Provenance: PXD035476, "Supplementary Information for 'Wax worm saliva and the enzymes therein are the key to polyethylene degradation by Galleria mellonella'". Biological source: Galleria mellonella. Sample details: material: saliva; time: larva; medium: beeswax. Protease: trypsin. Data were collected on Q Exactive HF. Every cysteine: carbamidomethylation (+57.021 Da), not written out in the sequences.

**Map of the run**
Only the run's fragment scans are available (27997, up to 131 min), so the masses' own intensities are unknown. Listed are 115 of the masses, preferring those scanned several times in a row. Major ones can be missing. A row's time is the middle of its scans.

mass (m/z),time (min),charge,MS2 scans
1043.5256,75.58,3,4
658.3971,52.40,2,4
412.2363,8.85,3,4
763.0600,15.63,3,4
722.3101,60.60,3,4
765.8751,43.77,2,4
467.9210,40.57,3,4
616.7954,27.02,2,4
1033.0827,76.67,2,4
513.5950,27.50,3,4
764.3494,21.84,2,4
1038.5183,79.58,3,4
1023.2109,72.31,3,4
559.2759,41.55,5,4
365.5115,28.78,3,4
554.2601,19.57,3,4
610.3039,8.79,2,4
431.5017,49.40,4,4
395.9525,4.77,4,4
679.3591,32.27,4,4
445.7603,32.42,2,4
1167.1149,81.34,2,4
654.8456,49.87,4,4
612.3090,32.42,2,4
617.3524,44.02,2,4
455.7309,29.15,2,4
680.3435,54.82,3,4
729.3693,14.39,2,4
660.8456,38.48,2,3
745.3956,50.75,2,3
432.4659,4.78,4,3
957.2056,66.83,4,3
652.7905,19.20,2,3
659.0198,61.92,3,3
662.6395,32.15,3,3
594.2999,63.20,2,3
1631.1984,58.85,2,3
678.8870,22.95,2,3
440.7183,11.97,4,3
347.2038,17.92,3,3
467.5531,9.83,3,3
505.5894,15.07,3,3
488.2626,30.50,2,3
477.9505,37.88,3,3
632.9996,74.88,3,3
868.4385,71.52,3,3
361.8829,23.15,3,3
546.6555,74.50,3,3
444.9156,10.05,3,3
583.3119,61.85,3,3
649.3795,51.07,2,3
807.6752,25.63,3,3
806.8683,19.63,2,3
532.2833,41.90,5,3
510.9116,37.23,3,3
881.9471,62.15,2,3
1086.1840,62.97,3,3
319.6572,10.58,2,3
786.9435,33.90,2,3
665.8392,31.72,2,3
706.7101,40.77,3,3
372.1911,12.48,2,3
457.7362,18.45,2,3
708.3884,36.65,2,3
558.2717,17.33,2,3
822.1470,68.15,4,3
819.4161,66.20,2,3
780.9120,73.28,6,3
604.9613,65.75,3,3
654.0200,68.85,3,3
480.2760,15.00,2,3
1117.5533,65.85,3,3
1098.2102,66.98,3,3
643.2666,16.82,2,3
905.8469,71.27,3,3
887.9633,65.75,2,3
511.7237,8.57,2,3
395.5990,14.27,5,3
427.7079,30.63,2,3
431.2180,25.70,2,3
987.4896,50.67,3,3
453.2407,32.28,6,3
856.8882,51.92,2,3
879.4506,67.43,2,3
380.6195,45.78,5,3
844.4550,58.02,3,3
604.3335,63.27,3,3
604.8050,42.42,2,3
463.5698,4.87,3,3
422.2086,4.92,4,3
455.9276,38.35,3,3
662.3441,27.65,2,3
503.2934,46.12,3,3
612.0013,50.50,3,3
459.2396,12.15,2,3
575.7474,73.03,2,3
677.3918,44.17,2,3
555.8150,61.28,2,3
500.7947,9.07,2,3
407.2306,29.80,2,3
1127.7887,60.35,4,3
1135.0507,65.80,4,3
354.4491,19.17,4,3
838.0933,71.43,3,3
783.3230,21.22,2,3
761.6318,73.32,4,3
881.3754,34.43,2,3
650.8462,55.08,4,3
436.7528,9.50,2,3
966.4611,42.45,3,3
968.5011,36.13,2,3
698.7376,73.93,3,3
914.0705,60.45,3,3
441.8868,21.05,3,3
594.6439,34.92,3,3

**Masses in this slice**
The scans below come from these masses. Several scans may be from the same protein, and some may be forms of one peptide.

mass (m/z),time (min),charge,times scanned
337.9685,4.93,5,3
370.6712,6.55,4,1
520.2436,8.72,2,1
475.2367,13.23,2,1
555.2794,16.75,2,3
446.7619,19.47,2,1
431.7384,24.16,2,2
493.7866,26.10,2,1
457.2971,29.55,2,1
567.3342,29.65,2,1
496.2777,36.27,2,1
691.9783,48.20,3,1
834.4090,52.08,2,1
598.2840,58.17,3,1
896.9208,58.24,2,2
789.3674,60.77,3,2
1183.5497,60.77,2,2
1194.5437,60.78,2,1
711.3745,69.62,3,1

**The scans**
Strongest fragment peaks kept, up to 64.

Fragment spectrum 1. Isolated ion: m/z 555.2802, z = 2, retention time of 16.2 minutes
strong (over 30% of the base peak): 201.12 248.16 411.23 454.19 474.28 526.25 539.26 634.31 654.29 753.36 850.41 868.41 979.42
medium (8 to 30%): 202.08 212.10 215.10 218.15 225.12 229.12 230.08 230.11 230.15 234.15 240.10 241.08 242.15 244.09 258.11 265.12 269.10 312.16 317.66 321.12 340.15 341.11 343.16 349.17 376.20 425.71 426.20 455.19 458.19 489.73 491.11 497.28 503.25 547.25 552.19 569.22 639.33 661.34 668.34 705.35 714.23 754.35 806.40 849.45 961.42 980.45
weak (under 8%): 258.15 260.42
Top candidate: LQDNLDYTK
Posterior probability: 0.99
From: Insecticyanin-A-like (LOC113522219, A0ABM3MZ02)
Identified fragments: internal-LD-28 at 201.12 | b2-17 at 225.12 | internal-LD at 229.12 | internal-DN at 230.08 | y2-18 at 230.15 | b2 at 242.15 | internal-QD at 244.09 | y2 at 248.16 | internal-YT at 265.12 | b3-17 at 340.15 | internal-DNL at 343.16 | y3 at 411.23 | y7-18^2 at 425.71 | y7-17^2 at 426.20 | b4-17 at 454.19 | internal-DNLD at 458.19 | y8-18^2 at 489.73 | y4 at 526.25 | y5 at 639.33 | y6 at 753.36 | y7-18 at 850.41 | y7 at 868.41 | y8-17 at 979.42

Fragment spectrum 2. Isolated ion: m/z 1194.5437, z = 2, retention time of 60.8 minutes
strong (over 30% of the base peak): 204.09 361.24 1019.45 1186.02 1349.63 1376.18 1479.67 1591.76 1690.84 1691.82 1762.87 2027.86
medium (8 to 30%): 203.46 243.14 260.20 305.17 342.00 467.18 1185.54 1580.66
Top candidate: STYDCAVLEFQEDNLGYTLK, carrying a sodium ion in place of a proton (+21.982 Da) at an undetermined site
Posterior probability: 0.40
From: Insecticyanin-A-like (LOC113522219, A0ABM3MZ02), if the peptide is right
Identified fragments: y2 at 260.20 | y3 at 361.24 | b4 at 467.18 | p-18^2 at 1185.54 | p-17^2 at 1186.02 | y11 at 1349.63 | y13 at 1591.76 | y14 at 1690.84

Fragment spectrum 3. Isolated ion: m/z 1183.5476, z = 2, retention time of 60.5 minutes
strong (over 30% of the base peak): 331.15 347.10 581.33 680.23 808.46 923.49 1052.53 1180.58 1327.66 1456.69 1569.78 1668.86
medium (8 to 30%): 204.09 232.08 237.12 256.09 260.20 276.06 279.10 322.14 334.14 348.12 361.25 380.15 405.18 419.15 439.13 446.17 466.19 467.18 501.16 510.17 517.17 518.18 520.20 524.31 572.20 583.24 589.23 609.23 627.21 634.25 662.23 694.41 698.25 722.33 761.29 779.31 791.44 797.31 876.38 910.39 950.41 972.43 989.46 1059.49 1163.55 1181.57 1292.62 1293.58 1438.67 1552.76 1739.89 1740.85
Top candidate: STYDCAVLEFQEDNLGYTLK
Posterior probability: 0.99
From: Insecticyanin-A-like (LOC113522219, A0ABM3MZ02)
Identified fragments: internal-CA at 232.08 | y2 at 260.20 | internal-DC at 276.06 | internal-YD at 279.10 | internal-GYT at 322.14 | internal-CAV at 331.15 | b3-18 at 334.14 | internal-DCA at 347.10 | y3 at 361.25 | internal-TYD at 380.15 | internal-EFQ at 405.18 | internal-YDC at 439.13 | internal-DCAV at 446.17 | b4 at 467.18 | internal-YDCA at 510.17 | y4 at 524.31 | y5 at 581.33 | b5 at 627.21 | b6-18 at 680.23 | y6 at 694.41 | b6 at 698.25 | b7-18 at 779.31 | y7-17 at 791.44 | b7 at 797.31 | y7 at 808.46 | b8 at 910.39 | y8 at 923.49 | y9 at 1052.53 | y10-17 at 1163.55 | y10 at 1180.58 | y11 at 1327.66 | y12-18 at 1438.67 | y12 at 1456.69 | y13-17 at 1552.76 | y13 at 1569.78 | y14 at 1668.86 | y15 at 1739.89

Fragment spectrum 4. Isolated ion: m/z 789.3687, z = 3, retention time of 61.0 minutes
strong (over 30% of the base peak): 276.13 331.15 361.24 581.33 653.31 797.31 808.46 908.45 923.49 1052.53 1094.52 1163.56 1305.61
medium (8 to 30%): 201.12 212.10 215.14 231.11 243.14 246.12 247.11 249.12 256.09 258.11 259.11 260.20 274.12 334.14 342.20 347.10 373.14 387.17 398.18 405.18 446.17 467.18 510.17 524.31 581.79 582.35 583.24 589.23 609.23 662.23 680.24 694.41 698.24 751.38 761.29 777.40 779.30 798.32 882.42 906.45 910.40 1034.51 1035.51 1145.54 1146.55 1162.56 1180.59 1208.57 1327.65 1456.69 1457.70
The same neutral mass as scan 3, in a different charge state. Shared peaks include scan 3's y5, y6, y7, y8, y9, y10, y11 and y12.
Top candidate: STYDCAVLEFQEDNLGYTLK
Posterior probability: 0.99
From: Insecticyanin-A-like (LOC113522219, A0ABM3MZ02)
Identified fragments: internal-TL at 215.14 | internal-LE at 243.14 | internal-QE at 258.11 | y2 at 260.20 | internal-FQ at 276.13 | internal-CAV at 331.15 | b3-18 at 334.14 | internal-VLE at 342.20 | internal-DCA at 347.10 | y3 at 361.24 | internal-EFQ-18 at 387.17 | internal-EFQ at 405.18 | internal-DCAV at 446.17 | b4 at 467.18 | internal-YDCA at 510.17 | y4 at 524.31 | y5 at 581.33 | y10-18^2 at 581.79 | b6-18 at 680.24 | y6 at 694.41 | b6 at 698.24 | b7-18 at 779.30 | b7 at 797.31 | y7 at 808.46 | y8-17 at 906.45 | b8 at 910.40 | y8 at 923.49 | y9-18 at 1034.51 | y9-18+i at 1035.51 | y9 at 1052.53 | y10-18 at 1162.56 | y10-17 at 1163.56 | y10 at 1180.59 | y11 at 1327.65 | y12 at 1456.69 | y12+i at 1457.70

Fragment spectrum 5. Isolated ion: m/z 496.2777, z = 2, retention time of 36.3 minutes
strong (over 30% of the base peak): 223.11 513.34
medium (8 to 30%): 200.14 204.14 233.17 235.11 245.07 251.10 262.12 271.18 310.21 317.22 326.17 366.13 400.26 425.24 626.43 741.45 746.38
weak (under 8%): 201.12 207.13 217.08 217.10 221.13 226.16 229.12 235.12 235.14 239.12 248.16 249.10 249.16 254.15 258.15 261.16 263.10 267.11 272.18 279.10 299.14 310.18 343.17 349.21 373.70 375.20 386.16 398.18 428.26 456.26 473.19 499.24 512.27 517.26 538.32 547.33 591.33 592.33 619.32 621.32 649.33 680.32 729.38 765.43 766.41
Top candidate: SYDLPVLGK
Posterior probability: 0.99
From: Uridine phosphorylase 1-like (LOC113513672, A0A6J1WNV9)
Identified fragments: internal-DL-28 at 201.12 | y2 at 204.14 | a2 at 223.11 | internal-DL at 229.12 | b2 at 251.10 | internal-YD at 279.10 | internal-LPV at 310.21 | y3 at 317.22 | internal-DLP at 326.17 | b3 at 366.13 | internal-DLPV at 425.24 | y5 at 513.34 | y6 at 626.43 | y7 at 741.45

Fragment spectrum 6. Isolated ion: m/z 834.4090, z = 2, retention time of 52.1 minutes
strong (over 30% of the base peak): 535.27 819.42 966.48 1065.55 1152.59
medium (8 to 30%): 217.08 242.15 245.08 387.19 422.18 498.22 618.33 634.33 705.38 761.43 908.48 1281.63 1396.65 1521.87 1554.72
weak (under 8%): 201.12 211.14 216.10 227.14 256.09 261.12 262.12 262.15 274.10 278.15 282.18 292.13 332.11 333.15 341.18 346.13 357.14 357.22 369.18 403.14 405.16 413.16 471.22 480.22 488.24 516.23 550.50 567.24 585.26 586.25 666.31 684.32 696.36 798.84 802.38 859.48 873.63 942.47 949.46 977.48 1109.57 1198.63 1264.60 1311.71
Top candidate: LGTDESVFNAVLCSR
Posterior probability: 0.99
From: Annexin (LOC113517630, A0A6J1WS56)
Identified fragments: internal-TD at 217.08 | internal-DE at 245.08 | internal-GTD-18 at 256.09 | y2 at 262.15 | internal-GTD at 274.10 | internal-DES at 332.11 | internal-FNA at 333.15 | internal-TDE at 346.13 | b4-18 at 369.18 | b4 at 387.19 | internal-GTDE at 403.14 | y3-17 at 405.16 | y3 at 422.18 | a5 at 488.24 | b5-18 at 498.22 | b5 at 516.23 | y4 at 535.27 | y5 at 634.33 | b7-18 at 684.32 | y6 at 705.38 | y7-17 at 802.38 | y7 at 819.42 | y8-17 at 949.46 | y8 at 966.48 | y9 at 1065.55 | y10 at 1152.59 | y11-17 at 1264.60 | y11 at 1281.63 | y12 at 1396.65 | y14 at 1554.72

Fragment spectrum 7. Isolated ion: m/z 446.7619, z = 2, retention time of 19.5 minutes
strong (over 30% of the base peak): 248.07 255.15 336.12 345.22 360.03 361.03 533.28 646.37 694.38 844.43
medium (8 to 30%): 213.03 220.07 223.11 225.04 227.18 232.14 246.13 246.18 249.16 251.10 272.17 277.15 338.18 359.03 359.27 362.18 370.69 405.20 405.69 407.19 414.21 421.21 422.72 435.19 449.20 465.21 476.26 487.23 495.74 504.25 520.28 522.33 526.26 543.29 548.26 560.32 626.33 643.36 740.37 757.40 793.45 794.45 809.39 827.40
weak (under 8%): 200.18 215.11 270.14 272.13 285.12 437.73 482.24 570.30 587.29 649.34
Top candidate: VVGDYIVK
Posterior probability: 0.85
From: Uridine phosphorylase 1-like (LOC113513672, A0A6J1WNV9)
Identified fragments: y2 at 246.18 | y3 at 359.27 | y4 at 522.33 | y6 at 694.38 | y7 at 793.45

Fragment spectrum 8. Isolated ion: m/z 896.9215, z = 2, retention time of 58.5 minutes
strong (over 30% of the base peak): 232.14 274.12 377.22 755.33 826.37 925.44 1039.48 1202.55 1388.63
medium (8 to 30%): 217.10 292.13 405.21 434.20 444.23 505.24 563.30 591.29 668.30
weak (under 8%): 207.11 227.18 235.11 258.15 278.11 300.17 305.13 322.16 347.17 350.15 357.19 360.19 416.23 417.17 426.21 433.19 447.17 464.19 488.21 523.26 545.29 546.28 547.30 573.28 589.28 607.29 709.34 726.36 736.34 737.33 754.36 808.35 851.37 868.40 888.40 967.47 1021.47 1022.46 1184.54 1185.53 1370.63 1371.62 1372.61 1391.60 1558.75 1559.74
Top candidate: FSGLWYNVASYASDGR
Posterior probability: 0.99
From: Insecticyanin-A-like (LOC113522219, A0ABM3MZ02)
Identified fragments: a2 at 207.11 | b2-18 at 217.10 | y2 at 232.14 | b2 at 235.11 | internal-SGL at 258.15 | b3-18 at 274.12 | internal-YN at 278.11 | b3 at 292.13 | internal-LW at 300.17 | internal-WY-28 at 322.16 | y3 at 347.17 | internal-WY at 350.15 | internal-GLW at 357.19 | a4 at 377.22 | b4 at 405.21 | y4-17 at 417.17 | y4 at 434.20 | internal-SGLW at 444.23 | internal-WYN at 464.19 | y5-17 at 488.21 | y5 at 505.24 | a5 at 563.30 | b5-18 at 573.28 | b5 at 591.29 | y6 at 668.30 | a6 at 726.36 | b6-18 at 736.34 | b6 at 754.36 | y7 at 755.33 | y8-18 at 808.35 | y8 at 826.37 | b7-17 at 851.37 | b7 at 868.40 | p-17^2 at 888.40 | y9 at 925.44 | b8 at 967.47 | y10-17 at 1022.46 | y10 at 1039.48 | y11-18 at 1184.54 | y11-17 at 1185.53 | y11 at 1202.55 | y12 at 1388.63

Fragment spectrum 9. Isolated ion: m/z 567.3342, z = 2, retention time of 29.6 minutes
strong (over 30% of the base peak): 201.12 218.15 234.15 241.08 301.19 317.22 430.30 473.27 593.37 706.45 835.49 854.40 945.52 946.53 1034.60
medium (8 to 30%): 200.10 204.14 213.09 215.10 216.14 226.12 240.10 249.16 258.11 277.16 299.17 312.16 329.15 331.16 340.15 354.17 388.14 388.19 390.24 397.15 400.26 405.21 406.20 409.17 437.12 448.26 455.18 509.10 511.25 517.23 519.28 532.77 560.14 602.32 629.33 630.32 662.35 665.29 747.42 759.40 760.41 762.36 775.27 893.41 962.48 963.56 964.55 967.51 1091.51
Top candidate: VAQELYLVAK
Posterior probability: 0.99
From: Uridine phosphorylase 1-like (LOC113513672, A0A6J1WNV9)
Identified fragments: y2-17 at 201.12 | y2 at 218.15 | b3 at 299.17 | y3 at 317.22 | internal-AQE at 329.15 | internal-ELY-18 at 388.19 | internal-LYL at 390.24 | internal-ELY at 406.20 | y4 at 430.30 | y8-18^2 at 473.27 | internal-ELYL at 519.28 | y5 at 593.37 | y6 at 706.45 | y7 at 835.49 | y8-17 at 946.53 | y8 at 963.56 | y9 at 1034.60

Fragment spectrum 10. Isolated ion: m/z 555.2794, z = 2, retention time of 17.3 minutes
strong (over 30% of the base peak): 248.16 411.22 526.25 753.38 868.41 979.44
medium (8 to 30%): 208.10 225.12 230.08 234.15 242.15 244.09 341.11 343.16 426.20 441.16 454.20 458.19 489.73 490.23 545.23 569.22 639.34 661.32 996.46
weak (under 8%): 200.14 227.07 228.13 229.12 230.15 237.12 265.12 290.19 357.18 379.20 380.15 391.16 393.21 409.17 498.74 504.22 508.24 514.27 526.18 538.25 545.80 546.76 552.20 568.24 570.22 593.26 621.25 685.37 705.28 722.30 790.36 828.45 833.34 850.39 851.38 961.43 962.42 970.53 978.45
The same precursor as scan 1. Shared peaks include that scan's b2, y2, y3, y4, y5, y6 and y7.
Top candidate: LQDNLDYTK
Posterior probability: 0.99
From: Insecticyanin-A-like (LOC113522219, A0ABM3MZ02)
Identified fragments: internal-NL-28 at 200.14 | b2-17 at 225.12 | internal-NL at 228.13 | internal-LD at 229.12 | internal-DN at 230.08 | y2-18 at 230.15 | internal-YT-28 at 237.12 | b2 at 242.15 | internal-QD at 244.09 | y2 at 248.16 | internal-YT at 265.12 | internal-DNL at 343.16 | b3 at 357.18 | internal-DYT at 380.15 | y3-18 at 393.21 | y3 at 411.22 | b4-17 at 454.20 | internal-DNLD at 458.19 | y8-18^2 at 489.73 | y8-18^2+i at 490.23 | y8^2 at 498.74 | y4-18 at 508.24 | y4 at 526.25 | p-17^2 at 546.76 | y5 at 639.34 | y6 at 753.38 | y7-18 at 850.39 | y7-17 at 851.38 | y7 at 868.41 | y8-18 at 978.45 | y8-17 at 979.44 | y8 at 996.46

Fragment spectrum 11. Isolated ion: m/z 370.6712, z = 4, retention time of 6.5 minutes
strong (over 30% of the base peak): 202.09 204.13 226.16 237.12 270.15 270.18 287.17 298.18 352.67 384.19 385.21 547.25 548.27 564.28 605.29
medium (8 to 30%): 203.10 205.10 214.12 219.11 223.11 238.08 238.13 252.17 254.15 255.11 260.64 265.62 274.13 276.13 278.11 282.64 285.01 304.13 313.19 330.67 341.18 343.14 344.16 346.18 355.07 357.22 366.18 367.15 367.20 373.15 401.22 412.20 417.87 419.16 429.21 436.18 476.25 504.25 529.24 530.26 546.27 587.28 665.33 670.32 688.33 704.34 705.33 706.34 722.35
Top candidate: VSAGNGSGGFNDQGGR
Posterior probability: 0.30
From: Protein unc-13 homolog A isoform X1 (LOC113510787, A0ABM3N4G2), if the peptide is right
Identified fragments: a5 at 401.22 | b5 at 429.21

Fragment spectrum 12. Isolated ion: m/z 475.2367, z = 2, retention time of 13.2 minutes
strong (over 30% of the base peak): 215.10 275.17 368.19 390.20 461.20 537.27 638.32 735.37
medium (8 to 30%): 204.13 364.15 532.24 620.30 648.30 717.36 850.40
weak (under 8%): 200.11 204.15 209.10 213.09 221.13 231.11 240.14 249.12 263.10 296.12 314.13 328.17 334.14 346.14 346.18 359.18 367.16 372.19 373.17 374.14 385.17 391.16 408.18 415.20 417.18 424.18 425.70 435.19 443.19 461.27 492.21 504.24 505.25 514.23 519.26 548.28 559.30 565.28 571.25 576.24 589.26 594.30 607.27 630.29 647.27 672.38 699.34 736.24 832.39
Top candidate: VDPTFDAGK
Posterior probability: 0.99
From: Insecticyanin-A-like (LOC113522219, A0ABM3MZ02)
Identified fragments: y2 at 204.13 | internal-DP at 213.09 | b2 at 215.10 | internal-TF-28 at 221.13 | internal-TF-18 at 231.11 | internal-TF at 249.12 | internal-FD at 263.10 | y3 at 275.17 | internal-DPT-18 at 296.12 | internal-DPT at 314.13 | internal-PTF-18 at 328.17 | internal-FDA at 334.14 | internal-TFD-18 at 346.14 | internal-PTF at 346.18 | y7-18^2 at 359.18 | internal-TFD at 364.15 | y7^2 at 368.19 | y4-18 at 372.19 | y4-17 at 373.17 | y4 at 390.20 | y8^2 at 425.70 | internal-TFDA at 435.19 | internal-DPTF at 461.20 | y5-18 at 519.26 | internal-PTFDA at 532.24 | y5 at 537.27 | internal-PTFDAG at 589.26 | y6-18 at 620.30 | y6 at 638.32 | y7-18 at 717.36 | y7 at 735.37 | y8-18 at 832.39 | y8 at 850.40

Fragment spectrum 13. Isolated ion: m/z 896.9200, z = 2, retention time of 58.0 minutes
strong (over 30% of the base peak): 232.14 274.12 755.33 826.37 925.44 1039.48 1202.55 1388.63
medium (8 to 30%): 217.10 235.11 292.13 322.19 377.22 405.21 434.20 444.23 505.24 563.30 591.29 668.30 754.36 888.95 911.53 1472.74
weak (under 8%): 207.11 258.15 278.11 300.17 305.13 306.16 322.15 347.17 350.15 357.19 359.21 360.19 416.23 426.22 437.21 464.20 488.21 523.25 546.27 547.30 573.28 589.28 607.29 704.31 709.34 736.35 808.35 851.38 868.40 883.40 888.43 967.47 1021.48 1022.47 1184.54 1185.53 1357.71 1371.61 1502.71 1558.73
The same precursor as scan 8. Shared peaks include scan 8's y5, y6, y7, y8, y9, y10, y11 and y12.
Top candidate: FSGLWYNVASYASDGR
Posterior probability: 0.99
From: Insecticyanin-A-like (LOC113522219, A0ABM3MZ02)
Identified fragments: a2 at 207.11 | b2-18 at 217.10 | y2 at 232.14 | b2 at 235.11 | internal-SGL at 258.15 | b3-18 at 274.12 | internal-YN at 278.11 | b3 at 292.13 | internal-LW at 300.17 | internal-WY-28 at 322.15 | y3 at 347.17 | internal-WY at 350.15 | internal-GLW at 357.19 | a4 at 377.22 | b4 at 405.21 | y4 at 434.20 | internal-SGLW at 444.23 | internal-WYN at 464.20 | y5-17 at 488.21 | y5 at 505.24 | a5 at 563.30 | b5-18 at 573.28 | b5 at 591.29 | y6 at 668.30 | b6-18 at 736.35 | b6 at 754.36 | y7 at 755.33 | y8 at 826.37 | b7-17 at 851.38 | b7 at 868.40 | y9 at 925.44 | b8 at 967.47 | b9-17 at 1021.48 | y10 at 1039.48 | y11-18 at 1184.54 | y11-17 at 1185.53 | y11 at 1202.55 | y12-17 at 1371.61 | y12 at 1388.63 | y14 at 1558.73
Probable second peptide in the scan: RLGGISIVDLSMDDFR (2+, m/z 897.47): y2 at 322.19 | y3 at 437.21 | y7 at 883.40 | b9 at 911.53 | b13 at 1357.71 | b14 at 1472.74

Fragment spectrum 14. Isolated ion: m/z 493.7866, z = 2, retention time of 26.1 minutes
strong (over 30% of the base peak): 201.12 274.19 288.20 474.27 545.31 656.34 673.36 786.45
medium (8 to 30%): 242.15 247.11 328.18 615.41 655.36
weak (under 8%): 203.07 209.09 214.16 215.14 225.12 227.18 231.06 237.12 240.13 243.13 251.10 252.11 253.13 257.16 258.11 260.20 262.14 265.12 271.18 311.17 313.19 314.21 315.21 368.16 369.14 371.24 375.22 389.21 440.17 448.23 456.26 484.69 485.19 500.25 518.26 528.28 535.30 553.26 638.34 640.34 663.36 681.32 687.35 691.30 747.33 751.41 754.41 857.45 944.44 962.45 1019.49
Top candidate: SLLQAGELR
Posterior probability: 0.99
From: Annexin (LOC113517630, A0A6J1WS56)
Identified fragments: b2 at 201.12 | internal-LQ-28 at 214.16 | internal-EL-28 at 215.14 | internal-EL-18 at 225.12 | internal-LL at 227.18 | internal-LQ at 242.15 | internal-EL at 243.13 | internal-AGE at 258.11 | y2-17 at 271.18 | y2 at 288.20 | internal-LQA at 313.19 | b3 at 314.21 | y6-18^2 at 328.18 | y4-18 at 456.26 | y4 at 474.27 | y5-17 at 528.28 | y5 at 545.31 | y6-18 at 655.36 | y6-17 at 656.34 | y6 at 673.36 | y7 at 786.45

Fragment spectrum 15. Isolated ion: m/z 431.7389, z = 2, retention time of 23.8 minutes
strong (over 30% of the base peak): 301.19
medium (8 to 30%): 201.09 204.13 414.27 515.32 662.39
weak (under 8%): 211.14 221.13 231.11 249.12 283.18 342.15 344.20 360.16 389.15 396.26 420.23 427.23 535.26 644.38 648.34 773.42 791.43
Top candidate: AEFTLPGK
Posterior probability: 0.99
From: Insecticyanin-A-like (LOC113522219, A0ABM3MZ02)
Identified fragments: b2 at 201.09 | y2 at 204.13 | internal-LP at 211.14 | internal-FT-28 at 221.13 | internal-FT-18 at 231.11 | internal-FT at 249.12 | y3-18 at 283.18 | y3 at 301.19 | y4-18 at 396.26 | y4 at 414.27 | y5 at 515.32 | y6-18 at 644.38 | y6 at 662.39 | y7-18 at 773.42 | y7 at 791.43

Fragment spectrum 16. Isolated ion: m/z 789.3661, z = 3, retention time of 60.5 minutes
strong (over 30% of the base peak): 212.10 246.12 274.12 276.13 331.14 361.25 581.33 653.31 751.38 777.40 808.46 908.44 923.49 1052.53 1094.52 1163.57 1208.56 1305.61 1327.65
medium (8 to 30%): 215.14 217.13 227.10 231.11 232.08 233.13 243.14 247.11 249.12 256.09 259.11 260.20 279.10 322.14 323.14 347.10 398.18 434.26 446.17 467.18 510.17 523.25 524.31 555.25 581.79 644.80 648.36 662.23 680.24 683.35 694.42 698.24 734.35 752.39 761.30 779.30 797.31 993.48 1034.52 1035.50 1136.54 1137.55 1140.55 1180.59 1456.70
The same neutral mass as scan 3, in a different charge state and at about the same time. Recurring here: scan 3's y5, y6, y7, y8, y9, y10, y11 and y12.
Top candidate: STYDCAVLEFQEDNLGYTLK
Posterior probability: 0.99
From: Insecticyanin-A-like (LOC113522219, A0ABM3MZ02)
Identified fragments: y2 at 260.20 | internal-GYT at 322.14 | internal-CAV at 331.14 | internal-DCA at 347.10 | y3 at 361.25 | internal-DCAV at 446.17 | b4 at 467.18 | internal-YDCA at 510.17 | y4 at 524.31 | y5 at 581.33 | y10-18^2 at 581.79 | b6-18 at 680.24 | y6 at 694.42 | b6 at 698.24 | b7-18 at 779.30 | b7 at 797.31 | y7 at 808.46 | y8 at 923.49 | y9-18 at 1034.52 | y9-17 at 1035.50 | y9 at 1052.53 | y10-17 at 1163.57 | y10 at 1180.59 | y11 at 1327.65 | y12 at 1456.70

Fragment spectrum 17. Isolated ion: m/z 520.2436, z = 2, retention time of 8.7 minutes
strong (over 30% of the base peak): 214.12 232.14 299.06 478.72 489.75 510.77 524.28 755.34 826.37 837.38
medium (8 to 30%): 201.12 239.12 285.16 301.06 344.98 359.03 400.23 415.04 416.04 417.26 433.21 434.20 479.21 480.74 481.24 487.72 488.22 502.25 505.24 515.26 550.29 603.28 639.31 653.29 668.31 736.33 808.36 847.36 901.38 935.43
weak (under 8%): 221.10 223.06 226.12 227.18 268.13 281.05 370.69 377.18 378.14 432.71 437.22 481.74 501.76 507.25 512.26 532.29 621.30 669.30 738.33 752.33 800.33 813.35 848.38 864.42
Against scan 13, the neutral mass is about 753.35 Da lighter. Recurring here: that scan's y2, y4, y5, y6, y7 and y8. Shifted by that mass: scan 13's b8 to 214.12 (b2 here).
Top candidate: NVASYASDGR
Posterior probability: 0.99
From: Insecticyanin-A-like (LOC113522219, A0ABM3MZ02)
Identified fragments: b2 at 214.12 | y2 at 232.14 | b3-17 at 268.13 | b3 at 285.16 | y4 at 434.20 | y5 at 505.24 | y6 at 668.31 | y7 at 755.34 | y8 at 826.37 | b9-18 at 847.36

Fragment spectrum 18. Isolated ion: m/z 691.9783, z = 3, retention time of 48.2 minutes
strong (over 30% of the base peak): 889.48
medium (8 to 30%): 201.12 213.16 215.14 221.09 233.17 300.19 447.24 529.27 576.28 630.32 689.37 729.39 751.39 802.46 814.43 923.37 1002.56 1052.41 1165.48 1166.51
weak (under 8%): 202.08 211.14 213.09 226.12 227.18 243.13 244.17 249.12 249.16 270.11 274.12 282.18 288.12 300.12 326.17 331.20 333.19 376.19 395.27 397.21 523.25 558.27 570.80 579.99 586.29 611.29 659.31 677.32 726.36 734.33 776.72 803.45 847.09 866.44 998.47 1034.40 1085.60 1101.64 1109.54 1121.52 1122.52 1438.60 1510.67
Top candidate: YGETLASWIEGDCSGHYK at M+1
Posterior probability: 0.90
From: Annexin (LOC113517630, A0A6J1WS56)
Identified fragments: b2 at 221.09 | y3 at 447.24 | y8 at 923.37 | y9-18 at 1034.40 | y9 at 1052.41 | y10 at 1165.48 | y12 at 1438.60

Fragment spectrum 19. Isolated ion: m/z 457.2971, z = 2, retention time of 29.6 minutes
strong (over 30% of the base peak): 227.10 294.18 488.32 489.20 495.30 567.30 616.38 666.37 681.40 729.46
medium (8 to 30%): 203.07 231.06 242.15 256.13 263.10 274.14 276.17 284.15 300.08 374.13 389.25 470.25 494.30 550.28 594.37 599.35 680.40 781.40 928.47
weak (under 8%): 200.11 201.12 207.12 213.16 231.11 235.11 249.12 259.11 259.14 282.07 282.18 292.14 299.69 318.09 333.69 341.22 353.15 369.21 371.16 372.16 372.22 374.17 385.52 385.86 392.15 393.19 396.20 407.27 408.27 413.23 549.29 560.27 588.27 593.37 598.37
Top candidate: AIIQVLTR
Posterior probability: 0.95
From: Annexin (LOC113517630, A0A6J1WS56)
Identified fragments: y2-17 at 259.14 | y2 at 276.17 | y5-18^2 at 299.69 | internal-IQV at 341.22 | y3-17 at 372.22 | y3 at 389.25 | y4 at 488.32 | y5-18 at 598.37 | y5-17 at 599.35 | y5 at 616.38 | y6 at 729.46
Probable second peptide in the scan: DDSVSLFK (2+, m/z 455.73): b2 at 231.06 | y2 at 294.18 | b3 at 318.09 | y3 at 407.27 | y4 at 494.30 | y5 at 593.37 | y6 at 680.40

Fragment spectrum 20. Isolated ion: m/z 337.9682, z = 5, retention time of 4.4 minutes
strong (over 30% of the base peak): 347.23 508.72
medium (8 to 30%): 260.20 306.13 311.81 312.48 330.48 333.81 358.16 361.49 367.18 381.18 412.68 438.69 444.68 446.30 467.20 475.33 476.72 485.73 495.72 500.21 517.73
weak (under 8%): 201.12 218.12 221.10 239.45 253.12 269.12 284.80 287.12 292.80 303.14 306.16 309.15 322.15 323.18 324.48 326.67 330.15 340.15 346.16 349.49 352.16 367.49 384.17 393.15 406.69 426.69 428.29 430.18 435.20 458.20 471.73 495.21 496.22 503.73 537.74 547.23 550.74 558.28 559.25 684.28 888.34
Top candidate: unassigned

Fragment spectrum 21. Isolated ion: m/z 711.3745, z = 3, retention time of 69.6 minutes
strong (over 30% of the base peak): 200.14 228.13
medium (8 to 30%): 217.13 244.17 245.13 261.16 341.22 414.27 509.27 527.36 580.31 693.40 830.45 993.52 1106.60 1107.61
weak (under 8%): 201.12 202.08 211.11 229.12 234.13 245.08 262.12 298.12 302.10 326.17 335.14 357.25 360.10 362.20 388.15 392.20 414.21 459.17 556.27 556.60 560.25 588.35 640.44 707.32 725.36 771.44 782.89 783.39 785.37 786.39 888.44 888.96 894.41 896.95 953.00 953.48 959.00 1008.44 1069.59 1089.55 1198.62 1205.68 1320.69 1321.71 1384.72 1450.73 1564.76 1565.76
Top candidate: NILNLDEDVLYHLAFTNK
Posterior probability: 0.99
From: Uridine phosphorylase 1-like (LOC113513672, A0A6J1WNV9)
Identified fragments: a2 at 200.14 | internal-LD-28 at 201.12 | b2-17 at 211.11 | b2 at 228.13 | internal-LD at 229.12 | internal-DE at 245.08 | y2 at 261.16 | b3 at 341.22 | internal-DED at 360.10 | y3 at 362.20 | internal-LYH at 414.21 | internal-DEDV at 459.17 | y4 at 509.27 | y5 at 580.31 | y6 at 693.40 | y13^2 at 782.89 | y13^2+i at 783.39 | y7 at 830.45 | y16^2 at 953.00 | y8 at 993.52 | y9 at 1106.60 | y9+i at 1107.61 | y10 at 1205.68 | y11 at 1320.69 | y13 at 1564.76 | y13+i at 1565.76

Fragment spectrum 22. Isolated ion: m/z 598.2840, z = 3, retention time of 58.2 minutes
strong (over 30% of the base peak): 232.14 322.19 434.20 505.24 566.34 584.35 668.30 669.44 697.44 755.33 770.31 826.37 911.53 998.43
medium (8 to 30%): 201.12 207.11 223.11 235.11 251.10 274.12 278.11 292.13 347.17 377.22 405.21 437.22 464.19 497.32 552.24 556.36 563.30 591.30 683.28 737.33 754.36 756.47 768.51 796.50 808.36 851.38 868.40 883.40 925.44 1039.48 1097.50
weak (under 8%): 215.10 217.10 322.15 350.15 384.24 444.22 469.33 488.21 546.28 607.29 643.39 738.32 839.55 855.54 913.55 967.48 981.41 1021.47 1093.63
Same neutral mass as scan 8, at another charge and at about the same time. Recurring here: that scan's y3, y4, y5, y6, y7, y8, y9 and y10.
Top candidate: FSGLWYNVASYASDGR
Posterior probability: 0.99
From: Insecticyanin-A-like (LOC113522219, A0ABM3MZ02)
Identified fragments: a2 at 207.11 | b2-18 at 217.10 | internal-SY-28 at 223.11 | y2 at 232.14 | b2 at 235.11 | internal-SY at 251.10 | b3-18 at 274.12 | internal-YN at 278.11 | b3 at 292.13 | y3 at 347.17 | internal-WY at 350.15 | a4 at 377.22 | b4 at 405.21 | y4 at 434.20 | internal-SGLW at 444.22 | internal-WYN at 464.19 | y5-17 at 488.21 | y5 at 505.24 | b5 at 591.30 | y6 at 668.30 | y7-18 at 737.33 | b6 at 754.36 | y7 at 755.33 | y8-18 at 808.36 | y8 at 826.37 | b7-17 at 851.38 | b7 at 868.40 | y9 at 925.44 | b8 at 967.48 | y10 at 1039.48
Probable second peptide in the scan: RLGGISIVDLSMDDFR (3+, m/z 598.65): y2 at 322.19 | b4 at 384.24 | y3 at 437.22 | b5 at 497.32 | y4 at 552.24 | b6 at 584.35 | y5 at 683.28 | b7 at 697.44 | y6 at 770.31 | b8 at 796.50 | y7 at 883.40 | b9 at 911.53 | y8 at 998.43 | y9 at 1097.50

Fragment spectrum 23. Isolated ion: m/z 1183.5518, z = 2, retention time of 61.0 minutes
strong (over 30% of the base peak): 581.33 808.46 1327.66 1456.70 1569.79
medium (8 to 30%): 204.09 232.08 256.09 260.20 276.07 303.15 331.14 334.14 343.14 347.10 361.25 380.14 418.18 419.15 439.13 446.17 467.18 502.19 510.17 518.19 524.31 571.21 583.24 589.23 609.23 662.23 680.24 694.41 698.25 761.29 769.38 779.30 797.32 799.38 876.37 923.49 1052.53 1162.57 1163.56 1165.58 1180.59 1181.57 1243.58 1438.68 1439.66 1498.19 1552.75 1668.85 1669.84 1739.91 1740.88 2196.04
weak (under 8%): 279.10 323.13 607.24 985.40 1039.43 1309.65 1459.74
Same neutral mass as scan 4, at another charge and at about the same time. The peaks in common include that scan's y5, y6, y7, y8, y9, y10, y11 and y12.
Top candidate: STYDCAVLEFQEDNLGYTLK
Posterior probability: 0.99
From: Insecticyanin-A-like (LOC113522219, A0ABM3MZ02)
Identified fragments: internal-CA at 232.08 | y2 at 260.20 | internal-DC at 276.07 | internal-YD at 279.10 | internal-CAV at 331.14 | b3-18 at 334.14 | internal-DCA at 347.10 | y3 at 361.25 | internal-TYD at 380.14 | internal-YDC at 439.13 | internal-DCAV at 446.17 | b4 at 467.18 | internal-YDCA at 510.17 | y4 at 524.31 | y5 at 581.33 | b6-18 at 680.24 | y6 at 694.41 | b6 at 698.25 | b7-18 at 779.30 | b7 at 797.32 | y7 at 808.46 | y8 at 923.49 | b9 at 1039.43 | y9 at 1052.53 | y10-18 at 1162.57 | y10-17 at 1163.56 | y10 at 1180.59 | y11-18 at 1309.65 | y11 at 1327.66 | y12-18 at 1438.68 | y12-17 at 1439.66 | y12 at 1456.70 | y13-17 at 1552.75 | y13 at 1569.79 | y14 at 1668.85 | y15 at 1739.91

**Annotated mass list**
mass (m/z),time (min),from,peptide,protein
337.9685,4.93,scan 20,unknown,-
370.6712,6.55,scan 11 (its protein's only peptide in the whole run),VSAGNGSGGFNDQGGR (only a guess),"Protein unc-13 homolog A isoform X1 (A0ABM3N4G2), if the peptide is right (rests on one peptide)"
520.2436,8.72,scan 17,NVASYASDGR,Insecticyanin-A-like (A0ABM3MZ02)
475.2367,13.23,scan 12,VDPTFDAGK,Insecticyanin-A-like (A0ABM3MZ02)
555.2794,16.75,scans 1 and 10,LQDNLDYTK,Insecticyanin-A-like (A0ABM3MZ02)
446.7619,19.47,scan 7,VVGDYIVK,Uridine phosphorylase 1-like (A0A6J1WNV9)
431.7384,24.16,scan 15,AEFTLPGK,Insecticyanin-A-like (A0ABM3MZ02)
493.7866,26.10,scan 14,SLLQAGELR,Annexin (A0A6J1WS56)
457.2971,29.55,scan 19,AIIQVLTR,Annexin (A0A6J1WS56)
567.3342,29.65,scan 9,VAQELYLVAK,Uridine phosphorylase 1-like (A0A6J1WNV9)
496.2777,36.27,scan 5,SYDLPVLGK,Uridine phosphorylase 1-like (A0A6J1WNV9)
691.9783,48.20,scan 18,YGETLASWIEGDCSGHYK at M+1,Annexin (A0A6J1WS56)
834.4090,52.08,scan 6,LGTDESVFNAVLCSR,Annexin (A0A6J1WS56)
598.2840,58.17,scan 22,FSGLWYNVASYASDGR,Insecticyanin-A-like (A0ABM3MZ02)
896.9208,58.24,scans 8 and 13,FSGLWYNVASYASDGR,Insecticyanin-A-like (A0ABM3MZ02)
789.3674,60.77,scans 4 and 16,STYDCAVLEFQEDNLGYTLK,Insecticyanin-A-like (A0ABM3MZ02)
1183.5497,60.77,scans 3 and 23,STYDCAVLEFQEDNLGYTLK,Insecticyanin-A-like (A0ABM3MZ02)
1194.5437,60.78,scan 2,"STYDCAVLEFQEDNLGYTLK and a sodium ion in place of a proton (+21.982 Da), position not fixed by the fragments (only a guess)","Insecticyanin-A-like (A0ABM3MZ02), if the peptide is right"
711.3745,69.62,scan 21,NILNLDEDVLYHLAFTNK,Uridine phosphorylase 1-like (A0A6J1WNV9)

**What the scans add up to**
- Scans 1, 3, 4, 8, 10, 12, 13, 15, 16, 17, 22 and 23: 6 peptides of Insecticyanin-A-like (LOC113522219, A0ABM3MZ02). These scans cover residues 15-22, 28-72 and 92-100 of its 210 residues. Scan 2 may belong here too.
- Scans 5, 7, 9 and 21: 4 peptides of Uridine phosphorylase 1-like (LOC113513672, A0A6J1WNV9). These scans cover residues 51-68, 191-199, 211-220 and 324-331 of its 338 residues.
- Scans 6, 14, 18 and 19: 4 peptides of Annexin (LOC113517630, A0A6J1WS56). These scans cover residues 202-209, 343-366 and 457-474 of its 484 residues.